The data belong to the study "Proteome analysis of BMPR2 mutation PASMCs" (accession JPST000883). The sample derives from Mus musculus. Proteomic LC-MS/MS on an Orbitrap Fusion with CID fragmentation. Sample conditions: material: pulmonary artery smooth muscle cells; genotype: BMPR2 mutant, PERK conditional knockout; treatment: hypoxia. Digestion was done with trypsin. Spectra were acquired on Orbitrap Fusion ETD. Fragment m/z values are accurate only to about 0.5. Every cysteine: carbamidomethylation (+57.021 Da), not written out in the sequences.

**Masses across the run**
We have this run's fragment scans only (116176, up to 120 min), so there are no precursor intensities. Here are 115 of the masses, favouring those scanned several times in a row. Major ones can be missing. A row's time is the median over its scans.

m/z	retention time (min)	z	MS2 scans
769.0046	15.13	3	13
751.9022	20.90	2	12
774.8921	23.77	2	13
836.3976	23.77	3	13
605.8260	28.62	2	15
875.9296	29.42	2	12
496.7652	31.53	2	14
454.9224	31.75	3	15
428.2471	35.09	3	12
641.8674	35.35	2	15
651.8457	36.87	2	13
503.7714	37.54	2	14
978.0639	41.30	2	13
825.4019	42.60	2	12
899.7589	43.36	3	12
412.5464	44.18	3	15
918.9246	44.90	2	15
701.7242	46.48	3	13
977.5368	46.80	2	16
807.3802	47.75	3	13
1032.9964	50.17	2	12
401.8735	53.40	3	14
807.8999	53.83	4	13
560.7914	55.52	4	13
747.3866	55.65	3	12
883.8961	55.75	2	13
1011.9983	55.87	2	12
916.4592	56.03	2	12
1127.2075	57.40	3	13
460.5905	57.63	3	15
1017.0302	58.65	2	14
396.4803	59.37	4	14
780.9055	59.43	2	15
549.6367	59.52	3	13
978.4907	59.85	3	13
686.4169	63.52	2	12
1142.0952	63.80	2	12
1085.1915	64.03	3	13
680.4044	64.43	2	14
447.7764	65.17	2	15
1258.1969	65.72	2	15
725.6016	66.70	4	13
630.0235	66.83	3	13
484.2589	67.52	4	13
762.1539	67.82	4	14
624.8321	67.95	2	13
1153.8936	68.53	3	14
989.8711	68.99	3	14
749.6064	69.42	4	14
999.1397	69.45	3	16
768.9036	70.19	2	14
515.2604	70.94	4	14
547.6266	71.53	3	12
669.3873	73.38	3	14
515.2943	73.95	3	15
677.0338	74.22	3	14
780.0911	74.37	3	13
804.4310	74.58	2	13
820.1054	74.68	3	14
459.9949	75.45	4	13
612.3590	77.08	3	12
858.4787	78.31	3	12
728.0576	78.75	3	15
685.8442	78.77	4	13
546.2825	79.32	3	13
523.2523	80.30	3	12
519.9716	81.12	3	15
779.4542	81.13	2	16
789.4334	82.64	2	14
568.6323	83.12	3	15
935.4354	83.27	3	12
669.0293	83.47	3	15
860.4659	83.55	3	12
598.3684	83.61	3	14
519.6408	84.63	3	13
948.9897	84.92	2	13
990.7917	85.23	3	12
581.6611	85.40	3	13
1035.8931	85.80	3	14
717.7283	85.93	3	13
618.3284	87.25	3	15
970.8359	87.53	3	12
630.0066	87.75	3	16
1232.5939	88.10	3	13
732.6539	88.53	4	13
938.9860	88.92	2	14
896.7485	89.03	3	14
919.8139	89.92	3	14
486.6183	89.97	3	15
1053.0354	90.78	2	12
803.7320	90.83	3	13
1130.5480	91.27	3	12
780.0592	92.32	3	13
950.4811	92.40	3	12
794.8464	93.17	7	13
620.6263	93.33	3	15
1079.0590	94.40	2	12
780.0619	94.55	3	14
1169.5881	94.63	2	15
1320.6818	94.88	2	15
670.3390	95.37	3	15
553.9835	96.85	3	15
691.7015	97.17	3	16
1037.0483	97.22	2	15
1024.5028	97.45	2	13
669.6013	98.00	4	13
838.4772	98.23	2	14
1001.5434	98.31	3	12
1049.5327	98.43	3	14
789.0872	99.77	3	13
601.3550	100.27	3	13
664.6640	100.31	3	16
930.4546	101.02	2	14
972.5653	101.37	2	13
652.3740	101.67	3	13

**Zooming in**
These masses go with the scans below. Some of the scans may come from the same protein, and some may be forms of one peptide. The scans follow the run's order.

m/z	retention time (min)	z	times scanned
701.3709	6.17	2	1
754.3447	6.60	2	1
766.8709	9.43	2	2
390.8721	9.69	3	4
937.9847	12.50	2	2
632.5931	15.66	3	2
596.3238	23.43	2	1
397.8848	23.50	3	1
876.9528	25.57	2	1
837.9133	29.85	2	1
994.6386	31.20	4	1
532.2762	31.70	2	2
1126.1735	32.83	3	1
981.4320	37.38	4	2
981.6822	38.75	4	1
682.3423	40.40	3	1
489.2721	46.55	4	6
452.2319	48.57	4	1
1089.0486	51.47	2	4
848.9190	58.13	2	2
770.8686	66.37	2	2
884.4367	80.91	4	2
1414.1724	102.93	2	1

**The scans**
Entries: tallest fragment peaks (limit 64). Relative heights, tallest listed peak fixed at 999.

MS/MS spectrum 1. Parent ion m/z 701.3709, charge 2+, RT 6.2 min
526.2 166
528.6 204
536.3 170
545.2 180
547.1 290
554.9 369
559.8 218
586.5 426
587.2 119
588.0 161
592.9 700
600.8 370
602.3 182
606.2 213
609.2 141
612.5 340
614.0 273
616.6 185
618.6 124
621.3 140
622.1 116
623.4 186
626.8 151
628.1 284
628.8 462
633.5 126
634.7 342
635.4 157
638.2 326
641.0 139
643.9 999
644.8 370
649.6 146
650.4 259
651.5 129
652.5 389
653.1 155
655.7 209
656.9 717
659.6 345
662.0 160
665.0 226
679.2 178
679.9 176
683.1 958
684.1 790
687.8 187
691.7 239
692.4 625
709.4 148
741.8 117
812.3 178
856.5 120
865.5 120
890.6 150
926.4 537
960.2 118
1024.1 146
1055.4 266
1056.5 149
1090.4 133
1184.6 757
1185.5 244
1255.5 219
Peptide: LAKERQEAEEAK (secure, 99%)
Annotation:
545.2: y9++
547.1: y5+
592.9: b10++
609.2: y10++
692.4: precursor-H2O++
709.4: b6-NH3+
926.4: b8+
960.2: y8+
1055.4: b9+
1056.5: b9+ iso1
1184.6: b10+
1185.5: b10+ iso1
1255.5: b11+

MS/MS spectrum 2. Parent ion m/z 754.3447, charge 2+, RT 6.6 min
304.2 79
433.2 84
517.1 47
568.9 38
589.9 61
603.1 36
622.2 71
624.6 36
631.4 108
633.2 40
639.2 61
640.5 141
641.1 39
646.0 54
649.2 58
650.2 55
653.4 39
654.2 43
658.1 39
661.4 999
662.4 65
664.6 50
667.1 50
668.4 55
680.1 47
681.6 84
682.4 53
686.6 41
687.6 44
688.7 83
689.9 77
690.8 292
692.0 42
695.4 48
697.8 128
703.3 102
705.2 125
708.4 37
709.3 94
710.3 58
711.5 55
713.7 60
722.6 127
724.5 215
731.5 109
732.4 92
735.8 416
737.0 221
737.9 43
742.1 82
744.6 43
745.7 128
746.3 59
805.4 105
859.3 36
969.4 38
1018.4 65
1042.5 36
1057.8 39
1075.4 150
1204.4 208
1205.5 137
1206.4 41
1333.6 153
Peptide: ADAMAKDRSEEER (secure, 99%)
Annotation:
304.2: y2+
433.2: y3+
649.2: y5+
661.4: y11++
703.3: b7+
805.4: y6+
859.3: b8+
1075.4: b10+
1204.4: b11+
1205.5: b11+ iso1
1333.6: b12+

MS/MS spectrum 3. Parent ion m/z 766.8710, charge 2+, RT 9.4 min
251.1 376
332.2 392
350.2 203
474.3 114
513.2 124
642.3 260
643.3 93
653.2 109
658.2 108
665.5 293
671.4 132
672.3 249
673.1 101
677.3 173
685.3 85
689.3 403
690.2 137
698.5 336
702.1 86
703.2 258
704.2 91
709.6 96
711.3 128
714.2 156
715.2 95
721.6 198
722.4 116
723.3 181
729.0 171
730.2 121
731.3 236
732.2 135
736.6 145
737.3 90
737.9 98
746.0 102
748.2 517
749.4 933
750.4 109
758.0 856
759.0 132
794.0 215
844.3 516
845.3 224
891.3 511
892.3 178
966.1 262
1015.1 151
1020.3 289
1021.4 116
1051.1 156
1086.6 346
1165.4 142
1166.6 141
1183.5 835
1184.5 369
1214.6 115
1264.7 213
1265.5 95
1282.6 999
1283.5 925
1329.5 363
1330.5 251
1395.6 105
Peptide: HLVYESDQNKDGK (secure, 99%)
Annotation:
251.1: b2+
332.2: b3-H2O+
350.2: b3+
513.2: b4+
642.3: b5+
643.3: b5+ iso1
672.3: y6-NH3+
673.1: y6-NH3+ iso1
689.3: y6+
690.2: y6+ iso1
698.5: y12++
711.3: b6-H2O+
758.0: precursor-H2O++
844.3: b7+
845.3: b7+ iso1
891.3: y8+
892.3: y8+ iso1
1020.3: y9+
1021.4: y9+ iso1
1086.6: b9+
1165.4: y10-H2O+
1183.5: y10+
1184.5: y10+ iso1
1214.6: b10+
1282.6: y11+
1283.5: y11+ iso1
1329.5: b11+
1330.5: b11+ iso1
1395.6: y12+

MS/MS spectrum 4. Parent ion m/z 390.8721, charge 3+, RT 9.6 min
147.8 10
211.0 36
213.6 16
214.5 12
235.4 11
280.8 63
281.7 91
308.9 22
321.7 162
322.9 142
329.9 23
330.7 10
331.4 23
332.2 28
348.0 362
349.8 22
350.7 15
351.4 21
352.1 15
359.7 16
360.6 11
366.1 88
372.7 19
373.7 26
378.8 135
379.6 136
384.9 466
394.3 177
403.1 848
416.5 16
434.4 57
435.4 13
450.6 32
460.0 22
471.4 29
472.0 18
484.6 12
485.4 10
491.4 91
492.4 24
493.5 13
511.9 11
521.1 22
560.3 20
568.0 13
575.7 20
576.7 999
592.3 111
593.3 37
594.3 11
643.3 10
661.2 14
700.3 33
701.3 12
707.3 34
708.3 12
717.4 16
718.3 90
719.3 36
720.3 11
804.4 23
Peptide: EVHTKVISEE (uncertain, 40%); or other (uncertain, 60%)
Annotation:
211.0: b2-H2O+
348.0: b6++ or y9+++
366.1: b3+
384.9: precursor-H2O+++
394.3: y7-H2O++
403.1: y7++

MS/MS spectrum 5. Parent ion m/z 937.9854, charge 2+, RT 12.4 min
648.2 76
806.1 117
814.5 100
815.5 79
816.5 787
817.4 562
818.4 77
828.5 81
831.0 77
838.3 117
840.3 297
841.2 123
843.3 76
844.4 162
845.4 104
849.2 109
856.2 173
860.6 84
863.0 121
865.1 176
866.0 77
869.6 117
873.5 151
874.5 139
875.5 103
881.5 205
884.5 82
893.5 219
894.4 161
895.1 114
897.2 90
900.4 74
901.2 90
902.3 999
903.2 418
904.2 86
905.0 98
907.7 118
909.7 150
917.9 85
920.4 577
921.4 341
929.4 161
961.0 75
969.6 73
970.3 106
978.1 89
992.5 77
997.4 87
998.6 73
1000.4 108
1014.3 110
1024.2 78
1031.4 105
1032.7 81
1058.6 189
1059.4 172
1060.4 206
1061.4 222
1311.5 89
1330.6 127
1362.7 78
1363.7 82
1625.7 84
Compared with scan 3, the neutral mass is about 342.23 Da heavier. Shared peaks include that scan's b7+. Moved by the same mass, divided by the ion's charge: scan 3's y6+ to 1031.4 (y9+ here), y9+ to 1362.7 (y12+ here), y12++ to 869.6 (y15++ here).
Peptide: HLVYESDQNKDGKLTK (probable, 90%)
Annotation:
816.5: a7+
844.4: b7+
845.4: b7+ iso1
865.1: b15++
869.6: y15++
1031.4: y9+
1311.5: b11-H2O+
1362.7: y12+
1363.7: y12+ iso1

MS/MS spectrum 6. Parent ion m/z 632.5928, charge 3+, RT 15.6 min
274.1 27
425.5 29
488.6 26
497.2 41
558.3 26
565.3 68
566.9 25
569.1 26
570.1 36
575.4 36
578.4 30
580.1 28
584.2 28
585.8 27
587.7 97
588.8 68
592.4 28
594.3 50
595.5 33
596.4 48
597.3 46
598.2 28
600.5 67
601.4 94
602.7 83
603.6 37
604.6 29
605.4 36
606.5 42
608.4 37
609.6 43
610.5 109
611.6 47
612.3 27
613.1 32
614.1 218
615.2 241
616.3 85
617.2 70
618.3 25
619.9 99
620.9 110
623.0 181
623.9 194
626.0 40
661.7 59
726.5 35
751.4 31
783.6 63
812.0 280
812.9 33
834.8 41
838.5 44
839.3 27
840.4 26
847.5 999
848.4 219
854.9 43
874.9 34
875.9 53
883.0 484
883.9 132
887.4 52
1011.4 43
Peptide: MAAGNENEDDCWNGKGK (secure, 99%)
Annotation:
274.1: b3+
726.5: y12++
812.0: y14++
847.5: y15++
883.0: y16++

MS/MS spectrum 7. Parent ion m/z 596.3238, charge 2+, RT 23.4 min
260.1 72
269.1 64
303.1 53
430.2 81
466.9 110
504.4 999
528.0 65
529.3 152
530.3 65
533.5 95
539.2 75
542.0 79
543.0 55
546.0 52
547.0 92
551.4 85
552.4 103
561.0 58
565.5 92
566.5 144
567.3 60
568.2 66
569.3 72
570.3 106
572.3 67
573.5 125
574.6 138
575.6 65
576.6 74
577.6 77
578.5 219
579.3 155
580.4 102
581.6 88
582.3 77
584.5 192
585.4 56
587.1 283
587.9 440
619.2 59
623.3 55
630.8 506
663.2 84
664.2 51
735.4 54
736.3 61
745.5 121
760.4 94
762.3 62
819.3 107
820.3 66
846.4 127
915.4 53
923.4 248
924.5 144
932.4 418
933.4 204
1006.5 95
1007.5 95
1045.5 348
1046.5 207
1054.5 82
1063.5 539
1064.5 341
Peptide: KGCTSEVGLLK (secure, 99%)
Annotation:
260.1: y2+
430.2: y4+
529.3: y5+
530.3: y5+ iso1
663.2: b6+
745.5: y7+
762.3: b7+
819.3: b8+
820.3: b8+ iso1
846.4: y8+
915.4: b9-NH3+
932.4: b9+
933.4: b9+ iso1
1006.5: y9+
1045.5: b10+
1063.5: y10+
1064.5: y10+ iso1

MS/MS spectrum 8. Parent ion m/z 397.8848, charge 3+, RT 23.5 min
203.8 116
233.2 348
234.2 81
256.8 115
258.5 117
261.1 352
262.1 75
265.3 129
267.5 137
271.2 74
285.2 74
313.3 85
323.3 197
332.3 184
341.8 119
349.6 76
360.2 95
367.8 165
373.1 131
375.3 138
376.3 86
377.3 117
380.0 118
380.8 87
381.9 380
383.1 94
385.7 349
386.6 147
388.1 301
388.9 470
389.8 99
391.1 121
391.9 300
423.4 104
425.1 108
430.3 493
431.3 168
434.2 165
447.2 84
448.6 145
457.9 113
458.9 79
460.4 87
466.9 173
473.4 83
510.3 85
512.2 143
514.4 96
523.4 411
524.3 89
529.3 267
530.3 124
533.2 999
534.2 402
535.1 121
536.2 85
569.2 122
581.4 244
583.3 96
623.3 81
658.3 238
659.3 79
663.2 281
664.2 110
The same neutral mass as scan 7, in a different charge state and at about the same time. Shared peaks include scan 7's b6+, y4+ and y5+.
Peptide: KGCTSEVGLLK (secure, 99%)
Annotation:
265.3: y5++
332.3: b6++
381.9: b7++
391.9: precursor-H2O+++
430.3: y4+
431.3: y4+ iso1
447.2: b4+
466.9: b9++
523.4: b10++
529.3: y5+
530.3: y5+ iso1
658.3: y6+
659.3: y6+ iso1
663.2: b6+
664.2: b6+ iso1

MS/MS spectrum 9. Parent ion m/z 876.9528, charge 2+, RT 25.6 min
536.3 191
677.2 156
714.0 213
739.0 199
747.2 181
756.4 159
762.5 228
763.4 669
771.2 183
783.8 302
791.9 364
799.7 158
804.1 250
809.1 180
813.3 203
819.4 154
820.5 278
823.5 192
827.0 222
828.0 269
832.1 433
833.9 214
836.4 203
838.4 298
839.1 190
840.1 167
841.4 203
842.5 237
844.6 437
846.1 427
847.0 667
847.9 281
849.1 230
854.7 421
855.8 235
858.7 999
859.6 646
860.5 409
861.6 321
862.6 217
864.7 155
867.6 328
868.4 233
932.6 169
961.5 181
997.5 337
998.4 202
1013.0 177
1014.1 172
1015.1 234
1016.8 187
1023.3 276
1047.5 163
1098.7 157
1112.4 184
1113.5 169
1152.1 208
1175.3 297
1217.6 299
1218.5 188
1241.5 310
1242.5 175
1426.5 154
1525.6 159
Peptide: VKVGKEDSSSAEFLEK (secure, 99%)
Annotation:
536.3: y4+
714.0: y13++
756.4: b7+
763.4: y14++
823.5: y7+
867.6: precursor-H2O++
997.5: y9+
998.4: y9+ iso1
1112.4: y10+
1217.6: b12+
1218.5: b12+ iso1
1241.5: y11+
1242.5: y11+ iso1
1426.5: y13+
1525.6: y14+

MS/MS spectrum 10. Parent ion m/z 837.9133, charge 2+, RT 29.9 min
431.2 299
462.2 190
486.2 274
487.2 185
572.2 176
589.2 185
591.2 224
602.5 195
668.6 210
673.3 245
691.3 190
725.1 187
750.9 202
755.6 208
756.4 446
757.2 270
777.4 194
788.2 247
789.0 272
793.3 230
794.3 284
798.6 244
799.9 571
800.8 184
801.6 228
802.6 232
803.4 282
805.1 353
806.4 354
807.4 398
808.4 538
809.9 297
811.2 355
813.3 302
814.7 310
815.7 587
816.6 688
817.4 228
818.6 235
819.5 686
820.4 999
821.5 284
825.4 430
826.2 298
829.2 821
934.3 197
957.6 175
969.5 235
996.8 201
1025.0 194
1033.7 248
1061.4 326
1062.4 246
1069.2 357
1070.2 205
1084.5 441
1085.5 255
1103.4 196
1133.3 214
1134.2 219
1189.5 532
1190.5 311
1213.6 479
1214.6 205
Peptide: TRVEGGQLGGEEWTR (probable, 90%)
Annotation:
462.2: y3+
486.2: b4+
591.2: y4+
777.4: y6+
829.2: precursor-H2O++
1084.5: b11+
1085.5: b11+ iso1
1189.5: y11+
1190.5: y11+ iso1
1213.6: b12+
1214.6: b12+ iso1

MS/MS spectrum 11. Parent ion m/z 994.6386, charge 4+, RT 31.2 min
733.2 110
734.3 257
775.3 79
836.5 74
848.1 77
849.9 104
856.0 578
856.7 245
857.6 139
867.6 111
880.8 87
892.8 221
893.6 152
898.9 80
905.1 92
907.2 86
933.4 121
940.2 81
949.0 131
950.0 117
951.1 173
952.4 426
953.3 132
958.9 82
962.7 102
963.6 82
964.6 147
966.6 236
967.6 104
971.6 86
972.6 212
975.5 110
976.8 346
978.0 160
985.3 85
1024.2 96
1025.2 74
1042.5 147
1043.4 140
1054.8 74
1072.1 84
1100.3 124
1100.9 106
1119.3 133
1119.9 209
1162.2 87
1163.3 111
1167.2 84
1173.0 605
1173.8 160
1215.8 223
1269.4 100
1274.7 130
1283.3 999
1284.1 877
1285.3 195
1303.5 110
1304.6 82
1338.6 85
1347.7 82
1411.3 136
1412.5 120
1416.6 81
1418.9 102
Peptide: GNCECGSCVCVQPGSYGDTCEKCPTCPDACSFKK (probable, 90%)
Annotation:
775.3: y19+++
856.0: y22+++
907.2: b8-H2O+
952.4: y8+
953.3: y8+ iso1
1024.2: b9+
1025.2: b9+ iso1
1167.2: b10-NH3+
1283.3: b11+ or y22++
1411.3: b12+
1412.5: b12+ iso1

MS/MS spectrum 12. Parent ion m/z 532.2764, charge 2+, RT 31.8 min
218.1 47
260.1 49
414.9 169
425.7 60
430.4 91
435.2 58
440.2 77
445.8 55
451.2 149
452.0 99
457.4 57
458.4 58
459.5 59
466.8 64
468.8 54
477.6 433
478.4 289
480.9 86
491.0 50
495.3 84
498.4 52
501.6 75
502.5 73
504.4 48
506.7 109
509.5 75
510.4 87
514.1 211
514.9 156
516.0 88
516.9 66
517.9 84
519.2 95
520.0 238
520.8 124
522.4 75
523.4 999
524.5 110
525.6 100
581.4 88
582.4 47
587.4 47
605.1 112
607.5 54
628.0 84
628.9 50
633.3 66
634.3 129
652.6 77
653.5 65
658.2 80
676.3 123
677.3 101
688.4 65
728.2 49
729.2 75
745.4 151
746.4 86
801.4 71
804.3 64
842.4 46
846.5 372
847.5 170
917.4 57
Relative to scan 7, this peptide measures about 128.09 Da lighter. The peaks in common include that scan's y2+, y4+, y7+ and y8+. Shifted by that mass: that scan's b7+ to 634.3 (b6+ here), b9+ to 804.3 (b8+ here), b10+ to 917.4 (b9+ here).
Peptide: GCTSEVGLLK (secure, 99%)
Annotation:
218.1: b2+
260.1: y2+
430.4: y4+
523.4: precursor-H2O++
634.3: b6+
745.4: y7+
746.4: y7+ iso1
804.3: b8+
846.5: y8+
847.5: y8+ iso1
917.4: b9+

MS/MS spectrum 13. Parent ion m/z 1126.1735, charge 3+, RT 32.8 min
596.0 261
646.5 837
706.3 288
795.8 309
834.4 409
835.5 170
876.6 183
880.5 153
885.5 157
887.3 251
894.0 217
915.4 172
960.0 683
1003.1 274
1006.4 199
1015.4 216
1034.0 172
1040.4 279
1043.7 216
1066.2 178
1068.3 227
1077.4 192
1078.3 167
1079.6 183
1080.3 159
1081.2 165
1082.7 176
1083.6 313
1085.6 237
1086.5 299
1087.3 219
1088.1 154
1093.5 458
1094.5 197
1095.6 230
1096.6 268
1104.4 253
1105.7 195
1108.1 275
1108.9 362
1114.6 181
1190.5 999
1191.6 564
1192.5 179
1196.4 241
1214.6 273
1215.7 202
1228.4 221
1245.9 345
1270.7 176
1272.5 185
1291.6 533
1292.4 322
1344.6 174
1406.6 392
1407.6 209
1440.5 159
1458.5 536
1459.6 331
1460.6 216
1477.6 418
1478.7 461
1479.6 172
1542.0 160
Peptide: EEGGENRDQAQEDAQEIADTPSGDKTSLETR (probable, 90%)
Annotation:
646.5: y12++
706.3: y6+
795.8: y15++
834.4: y7+
835.5: y7+ iso1
887.3: b8+
894.0: b16++
960.0: y18++
1006.4: y9+
1015.4: b9+
1040.4: y29+++
1043.7: b19++
1068.3: b10-H2O+ or b30+++
1086.5: b10+
1087.3: b10+ iso1
1093.5: y10+
1094.5: y10+ iso1
1190.5: y11+
1191.6: y11+ iso1
1196.4: b11-H2O+
1214.6: b23++
1245.9: y23++
1272.5: b24++
1291.6: y12+
1292.4: y12+ iso1
1406.6: y13+
1407.6: y13+ iso1
1440.5: b13-H2O+
1458.5: b13+
1459.6: b13+ iso1
1477.6: y14+
1478.7: y14+ iso1

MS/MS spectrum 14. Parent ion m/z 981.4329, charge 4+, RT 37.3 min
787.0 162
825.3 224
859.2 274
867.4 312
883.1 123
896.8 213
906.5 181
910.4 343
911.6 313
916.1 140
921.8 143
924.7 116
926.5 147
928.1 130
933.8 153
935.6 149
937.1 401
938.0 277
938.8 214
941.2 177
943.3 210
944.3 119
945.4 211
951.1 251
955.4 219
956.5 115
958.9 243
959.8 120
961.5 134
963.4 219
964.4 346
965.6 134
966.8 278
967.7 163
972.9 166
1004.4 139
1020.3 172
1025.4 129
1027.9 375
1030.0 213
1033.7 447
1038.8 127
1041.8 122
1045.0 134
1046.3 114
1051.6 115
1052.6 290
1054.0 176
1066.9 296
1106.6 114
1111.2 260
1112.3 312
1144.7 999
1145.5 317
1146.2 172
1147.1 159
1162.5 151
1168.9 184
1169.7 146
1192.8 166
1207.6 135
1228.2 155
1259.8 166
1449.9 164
Peptide: TAMSTPHVAEPAENEHDEQDENGAEASAELRADAMAK (secure, 99%)
Annotation:
825.3: b8+
867.4: y17++
1004.4: y9+
1025.4: b10+
1033.7: y29+++
1111.2: y21++
1112.3: y31+++
1144.7: y32+++
1162.5: y11+
1449.9: y27++

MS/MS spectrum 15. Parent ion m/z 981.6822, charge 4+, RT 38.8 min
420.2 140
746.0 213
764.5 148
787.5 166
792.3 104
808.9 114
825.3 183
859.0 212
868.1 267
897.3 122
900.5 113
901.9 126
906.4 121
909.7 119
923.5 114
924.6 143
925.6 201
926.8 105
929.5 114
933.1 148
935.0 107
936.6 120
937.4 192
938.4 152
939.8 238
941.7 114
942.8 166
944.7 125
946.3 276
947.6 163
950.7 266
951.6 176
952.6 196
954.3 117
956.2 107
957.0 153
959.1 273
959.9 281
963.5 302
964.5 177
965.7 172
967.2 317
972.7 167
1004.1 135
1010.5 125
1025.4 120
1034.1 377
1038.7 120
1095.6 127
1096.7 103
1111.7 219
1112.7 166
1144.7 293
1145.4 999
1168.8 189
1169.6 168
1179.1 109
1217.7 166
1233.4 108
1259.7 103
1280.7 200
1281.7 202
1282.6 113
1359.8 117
Compared with scan 14, this peptide measures about 1.00 Da heavier. Shared peaks include scan 14's b8+, b10+ and y29+++.
Peptide: TAMSTPHVAEPAENEHDEQDEN[Deamidated]GAEASAELRADAMAK (favoured, 75%); or TAMSTPHVAEPAENEHDEQDENGAEASAELRADAMAK isolated at M+1 (outside chance, 10%); or other (outside chance, 15%)
Either deamidation, or the instrument picked a heavier isotope.
Annotation (first sequence):
420.2: y4+
746.0: y15++
825.3: b8+
868.1: y17++ or y24+++
909.7: b17++
925.6: y18++
935.0: y26+++
967.2: y27+++
1025.4: b10+
1034.1: y29+++
1095.6: b20++
1111.7: y21++
1217.7: b22++
1281.7: b24++

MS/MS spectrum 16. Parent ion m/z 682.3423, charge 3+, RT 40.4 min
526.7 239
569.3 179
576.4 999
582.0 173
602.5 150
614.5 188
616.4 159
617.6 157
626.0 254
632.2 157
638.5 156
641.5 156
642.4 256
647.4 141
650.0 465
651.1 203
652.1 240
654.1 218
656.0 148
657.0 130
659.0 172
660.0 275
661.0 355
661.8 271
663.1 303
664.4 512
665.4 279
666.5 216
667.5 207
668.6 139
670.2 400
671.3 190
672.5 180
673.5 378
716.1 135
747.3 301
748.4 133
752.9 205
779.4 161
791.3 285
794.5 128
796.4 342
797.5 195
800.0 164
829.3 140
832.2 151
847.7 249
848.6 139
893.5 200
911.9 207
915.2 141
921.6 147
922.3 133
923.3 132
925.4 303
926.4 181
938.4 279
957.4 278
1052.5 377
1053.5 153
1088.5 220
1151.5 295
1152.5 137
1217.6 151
Peptide: GFNKNDAPLYEINGDHLK (probable, 90%)
Annotation:
569.3: y5+
576.4: y15+++
650.0: y11++
747.3: b7+
748.4: b7+ iso1
796.4: y7+
797.5: y7+ iso1
800.0: y14++
893.5: b16++
925.4: y8+
926.4: y8+ iso1
957.4: b9+
1088.5: y9+

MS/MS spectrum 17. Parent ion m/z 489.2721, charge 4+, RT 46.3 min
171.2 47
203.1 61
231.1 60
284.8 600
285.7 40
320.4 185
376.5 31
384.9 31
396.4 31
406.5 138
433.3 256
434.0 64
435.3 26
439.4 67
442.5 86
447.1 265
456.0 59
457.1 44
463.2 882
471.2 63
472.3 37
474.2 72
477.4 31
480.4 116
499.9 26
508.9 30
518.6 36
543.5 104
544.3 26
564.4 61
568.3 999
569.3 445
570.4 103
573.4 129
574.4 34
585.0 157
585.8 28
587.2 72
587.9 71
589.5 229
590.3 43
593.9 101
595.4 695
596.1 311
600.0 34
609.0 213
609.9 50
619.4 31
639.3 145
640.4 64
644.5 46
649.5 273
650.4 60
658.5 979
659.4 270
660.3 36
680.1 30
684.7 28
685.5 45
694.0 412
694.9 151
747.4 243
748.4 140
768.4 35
Peptide: VAPDEHPILLTEAPLNPK (favoured, 65%); or VAPEEHPVLLTEAPLNPK (outside chance, 25%)
Different peptides fit this precursor.
Annotation (first sequence):
171.2: b2+
284.8: y5++
320.4: y6++
471.2: y4+
543.5: b10++
568.3: y5+
569.3: y5+ iso1
585.0: b11-H2O++
593.9: b11++
595.4: y16+++
639.3: y6+
640.4: y6+ iso1
649.5: b12-H2O++ or b6+
658.5: b12++
694.0: b13++
768.4: y7+

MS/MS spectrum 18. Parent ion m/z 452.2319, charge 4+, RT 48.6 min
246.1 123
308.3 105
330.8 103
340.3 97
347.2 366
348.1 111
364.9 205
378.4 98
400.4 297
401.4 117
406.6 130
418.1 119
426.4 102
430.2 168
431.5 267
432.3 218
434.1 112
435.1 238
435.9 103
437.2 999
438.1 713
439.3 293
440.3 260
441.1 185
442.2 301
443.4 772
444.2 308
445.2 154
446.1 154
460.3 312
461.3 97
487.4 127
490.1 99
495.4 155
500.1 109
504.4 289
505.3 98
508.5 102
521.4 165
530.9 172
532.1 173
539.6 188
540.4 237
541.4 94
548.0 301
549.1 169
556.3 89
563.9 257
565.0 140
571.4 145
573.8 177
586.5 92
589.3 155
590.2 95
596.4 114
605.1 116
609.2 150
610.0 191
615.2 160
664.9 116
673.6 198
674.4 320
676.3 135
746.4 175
Peptide: KTQEQLASEMAELTAR (secure, 99%)
Annotation:
246.1: y2+
347.2: y3+
364.9: b6++
400.4: b7++
460.3: y4+
461.3: y4+ iso1
504.4: y9++
508.5: b9++
573.8: b10++
589.3: y5+
596.4: y11++
615.2: b5+

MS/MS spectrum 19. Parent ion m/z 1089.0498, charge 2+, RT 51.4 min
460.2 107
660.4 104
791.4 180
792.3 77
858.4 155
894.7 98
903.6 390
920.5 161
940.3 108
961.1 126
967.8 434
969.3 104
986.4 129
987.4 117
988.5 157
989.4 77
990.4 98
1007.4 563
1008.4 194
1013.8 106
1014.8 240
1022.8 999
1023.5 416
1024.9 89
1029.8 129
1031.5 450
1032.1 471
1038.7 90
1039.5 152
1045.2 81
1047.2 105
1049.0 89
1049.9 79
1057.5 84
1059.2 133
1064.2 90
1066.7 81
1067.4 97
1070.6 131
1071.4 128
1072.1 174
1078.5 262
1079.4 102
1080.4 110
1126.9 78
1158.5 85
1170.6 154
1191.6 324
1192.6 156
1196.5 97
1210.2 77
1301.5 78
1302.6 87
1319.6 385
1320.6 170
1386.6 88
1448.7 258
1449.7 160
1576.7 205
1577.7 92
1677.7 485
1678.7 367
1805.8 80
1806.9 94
Peptide: DQKKTQEQLASEMAELTAR (secure, 99%)
Annotation:
460.2: y4+
660.4: y6+ or y12++
791.4: y7+
792.3: y7+ iso1
858.4: b7+
903.6: y16++
920.5: y8+
967.8: y17++
969.3: b8-NH3+
986.4: b8+
990.4: y9-NH3+
1007.4: y9+
1008.4: y9+ iso1
1031.5: y18++
1078.5: y10+
1079.4: y10+ iso1
1170.6: b10+
1191.6: y11+
1192.6: y11+ iso1
1301.5: y12-H2O+
1302.6: y12-NH3+
1319.6: y12+
1320.6: y12+ iso1
1386.6: b12+
1448.7: y13+
1449.7: y13+ iso1
1576.7: y14+
1577.7: y14+ iso1
1677.7: y15+
1678.7: y15+ iso1
1805.8: y16+
1806.9: y16+ iso1

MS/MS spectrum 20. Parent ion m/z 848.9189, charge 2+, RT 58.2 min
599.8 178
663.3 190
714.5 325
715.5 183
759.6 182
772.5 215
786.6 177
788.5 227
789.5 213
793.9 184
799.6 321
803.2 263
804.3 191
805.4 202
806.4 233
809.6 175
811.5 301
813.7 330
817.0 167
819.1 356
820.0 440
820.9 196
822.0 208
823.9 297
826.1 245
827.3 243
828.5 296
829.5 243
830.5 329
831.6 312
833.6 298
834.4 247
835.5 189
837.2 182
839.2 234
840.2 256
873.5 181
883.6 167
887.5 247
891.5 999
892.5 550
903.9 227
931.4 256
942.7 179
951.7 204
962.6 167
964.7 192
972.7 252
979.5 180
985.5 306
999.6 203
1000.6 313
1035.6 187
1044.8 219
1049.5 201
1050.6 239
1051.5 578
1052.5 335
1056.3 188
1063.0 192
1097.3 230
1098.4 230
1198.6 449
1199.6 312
Peptide: VGINDFCPMGFGVKR (secure, 99%)
Annotation:
663.3: y6+
714.5: y12++
799.6: y14++
806.4: b7+
891.5: y8+
892.5: y8+ iso1
1051.5: y9+
1052.5: y9+ iso1
1198.6: y10+
1199.6: y10+ iso1

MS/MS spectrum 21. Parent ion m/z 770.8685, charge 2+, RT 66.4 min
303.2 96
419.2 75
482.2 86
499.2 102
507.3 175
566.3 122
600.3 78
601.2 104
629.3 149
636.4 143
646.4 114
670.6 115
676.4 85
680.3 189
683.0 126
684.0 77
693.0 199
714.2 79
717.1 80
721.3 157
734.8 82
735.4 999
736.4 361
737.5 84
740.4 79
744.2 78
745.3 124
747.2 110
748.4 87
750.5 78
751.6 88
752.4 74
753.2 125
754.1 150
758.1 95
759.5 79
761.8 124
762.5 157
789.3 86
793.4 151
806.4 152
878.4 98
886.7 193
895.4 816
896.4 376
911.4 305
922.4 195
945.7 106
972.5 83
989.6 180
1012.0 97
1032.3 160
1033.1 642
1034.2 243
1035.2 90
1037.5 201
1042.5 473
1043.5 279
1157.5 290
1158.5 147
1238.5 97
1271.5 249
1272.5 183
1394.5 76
Relative to scan 20, the neutral mass is about 156.10 Da lighter. The peaks in common include that scan's b7+. Shifted by that mass, divided by the ion's charge: that scan's y6+ to 507.3 (y5+ here), y8+ to 735.4 (y7+ here), y9+ to 895.4 (y8+ here), y10+ to 1042.5 (y9+ here), y12++ to 636.4 (y11++ here).
Peptide: VGINDFCPMGFGVK (secure, 99%)
Annotation:
303.2: y3+
482.2: b5-NH3+
499.2: b5+
507.3: y5+
629.3: b6-NH3+
636.4: y11++
646.4: b6+
693.0: y12++
721.3: y13++
735.4: y7+
736.4: y7+ iso1
761.8: precursor-H2O++
789.3: b7-NH3+
806.4: b7+
878.4: y8-NH3+
895.4: y8+
896.4: y8+ iso1
1042.5: y9+
1043.5: y9+ iso1
1157.5: y10+
1158.5: y10+ iso1
1238.5: b11+
1271.5: y11+
1272.5: y11+ iso1
1394.5: b13+

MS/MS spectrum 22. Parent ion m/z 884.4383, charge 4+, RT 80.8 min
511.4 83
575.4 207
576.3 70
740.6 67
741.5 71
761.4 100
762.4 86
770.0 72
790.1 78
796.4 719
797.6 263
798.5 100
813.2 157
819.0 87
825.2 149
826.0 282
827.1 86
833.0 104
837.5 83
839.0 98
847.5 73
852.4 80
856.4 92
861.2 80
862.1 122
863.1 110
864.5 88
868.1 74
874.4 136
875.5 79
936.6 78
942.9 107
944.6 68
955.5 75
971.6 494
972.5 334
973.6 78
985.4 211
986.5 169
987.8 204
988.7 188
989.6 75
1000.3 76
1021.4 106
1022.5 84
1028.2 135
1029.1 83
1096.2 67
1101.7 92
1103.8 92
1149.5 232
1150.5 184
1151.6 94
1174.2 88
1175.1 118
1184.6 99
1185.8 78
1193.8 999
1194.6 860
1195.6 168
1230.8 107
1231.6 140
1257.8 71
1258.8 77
Peptide: FRCPEAIFQPSFLGIESRGIHETTFNSIMK and a sodium ion in place of a proton (+21.982 Da), position not fixed by the fragments (uncertain, 40%); or other (uncertain, 60%)
Annotation:
511.4: b8++
575.4: b9++ or y5-NH3+
761.4: b6+
796.4: y21+++
826.0: b14++
839.0: y22+++
856.4: b7-H2O+
874.4: b7+
875.5: b7+ iso1
942.9: y16++
971.6: y17++
1021.4: b8+
1022.5: b8+ iso1
1028.2: y18++
1101.7: y19++
1149.5: b9+
1150.5: b9+ iso1
1193.8: y21++
1257.8: y22++

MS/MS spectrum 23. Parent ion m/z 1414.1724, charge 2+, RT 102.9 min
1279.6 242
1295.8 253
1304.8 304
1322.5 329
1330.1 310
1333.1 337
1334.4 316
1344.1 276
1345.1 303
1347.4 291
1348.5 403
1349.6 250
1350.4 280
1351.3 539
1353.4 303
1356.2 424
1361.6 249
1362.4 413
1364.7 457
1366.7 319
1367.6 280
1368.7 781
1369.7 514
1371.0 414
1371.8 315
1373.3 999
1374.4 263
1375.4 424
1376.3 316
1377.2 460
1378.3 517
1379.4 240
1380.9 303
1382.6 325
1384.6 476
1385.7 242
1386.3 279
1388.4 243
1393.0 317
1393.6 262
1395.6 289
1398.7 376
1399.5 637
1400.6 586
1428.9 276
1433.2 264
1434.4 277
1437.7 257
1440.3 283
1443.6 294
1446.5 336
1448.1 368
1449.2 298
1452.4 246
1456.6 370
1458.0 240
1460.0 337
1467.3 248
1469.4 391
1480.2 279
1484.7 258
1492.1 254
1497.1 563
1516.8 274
Peptide: unidentified

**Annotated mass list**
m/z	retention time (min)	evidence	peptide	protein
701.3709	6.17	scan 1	LAKERQEAEEAK	Msn
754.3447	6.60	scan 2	ADAMAKDRSEEER	Msn
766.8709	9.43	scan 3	HLVYESDQNKDGK	Calu
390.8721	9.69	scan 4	EVHTKVISEE (only a guess)	Myh4, if the peptide is right
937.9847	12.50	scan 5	HLVYESDQNKDGKLTK	Calu
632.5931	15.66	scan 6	MAAGNENEDDCWNGKGK	Gpc4
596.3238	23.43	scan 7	KGCTSEVGLLK	Tmem45a
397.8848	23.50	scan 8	KGCTSEVGLLK	Tmem45a
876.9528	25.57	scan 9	VKVGKEDSSSAEFLEK	Snx1
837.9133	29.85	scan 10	TRVEGGQLGGEEWTR	Shc1
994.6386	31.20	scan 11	GNCECGSCVCVQPGSYGDTCEKCPTCPDACSFKK	Itgb3
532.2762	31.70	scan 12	GCTSEVGLLK	Tmem45a
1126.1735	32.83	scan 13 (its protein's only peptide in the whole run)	EEGGENRDQAQEDAQEIADTPSGDKTSLETR	Anxa6 (rests on one peptide)
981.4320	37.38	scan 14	TAMSTPHVAEPAENEHDEQDENGAEASAELRADAMAK	Msn
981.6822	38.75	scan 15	TAMSTPHVAEPAENEHDEQDEN[Deamidated]GAEASAELRADAMAK (uncertain)	Msn
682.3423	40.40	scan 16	GFNKNDAPLYEINGDHLK	Gpc4
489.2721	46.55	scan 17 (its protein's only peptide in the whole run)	VAPDEHPILLTEAPLNPK (uncertain)	Actbl2, if the peptide is right (rests on one peptide)
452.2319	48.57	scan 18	KTQEQLASEMAELTAR	Msn
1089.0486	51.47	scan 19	DQKKTQEQLASEMAELTAR	Msn
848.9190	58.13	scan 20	VGINDFCPMGFGVKR	Bgn
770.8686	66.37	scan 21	VGINDFCPMGFGVK	Bgn
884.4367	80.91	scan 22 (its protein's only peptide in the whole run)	FRCPEAIFQPSFLGIESRGIHETTFNSIMK with a sodium ion in place of a proton (+21.982 Da) (unlocalised) (only a guess)	Actbl2, if the peptide is right (rests on one peptide)
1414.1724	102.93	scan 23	unlabelled	-

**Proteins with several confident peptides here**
- Scans 1, 2, 14, 15, 18 and 19: 5 peptides of Moesin (Msn, P26041). These scans cover residues 389-400, 409-427 and 465-508 of its 577 residues.
- Scans 3 and 5: 2 peptides of Calumenin (Calu, O35887). These scans cover residues 272-287 of its 315 residues.
- Scans 6 and 16: 2 peptides of Glypican-4 (Gpc4, P51655). These scans cover residues 41-58 and 413-429 of its 557 residues.
- Scans 7, 8 and 12: 2 peptides of Transmembrane protein 45A (Tmem45a, Q60774). These scans cover residues 251-261 of its 273 residues.
- Scans 20 and 21: 2 peptides of Biglycan (Bgn, P28653). These scans cover residues 316-330 of its 369 residues.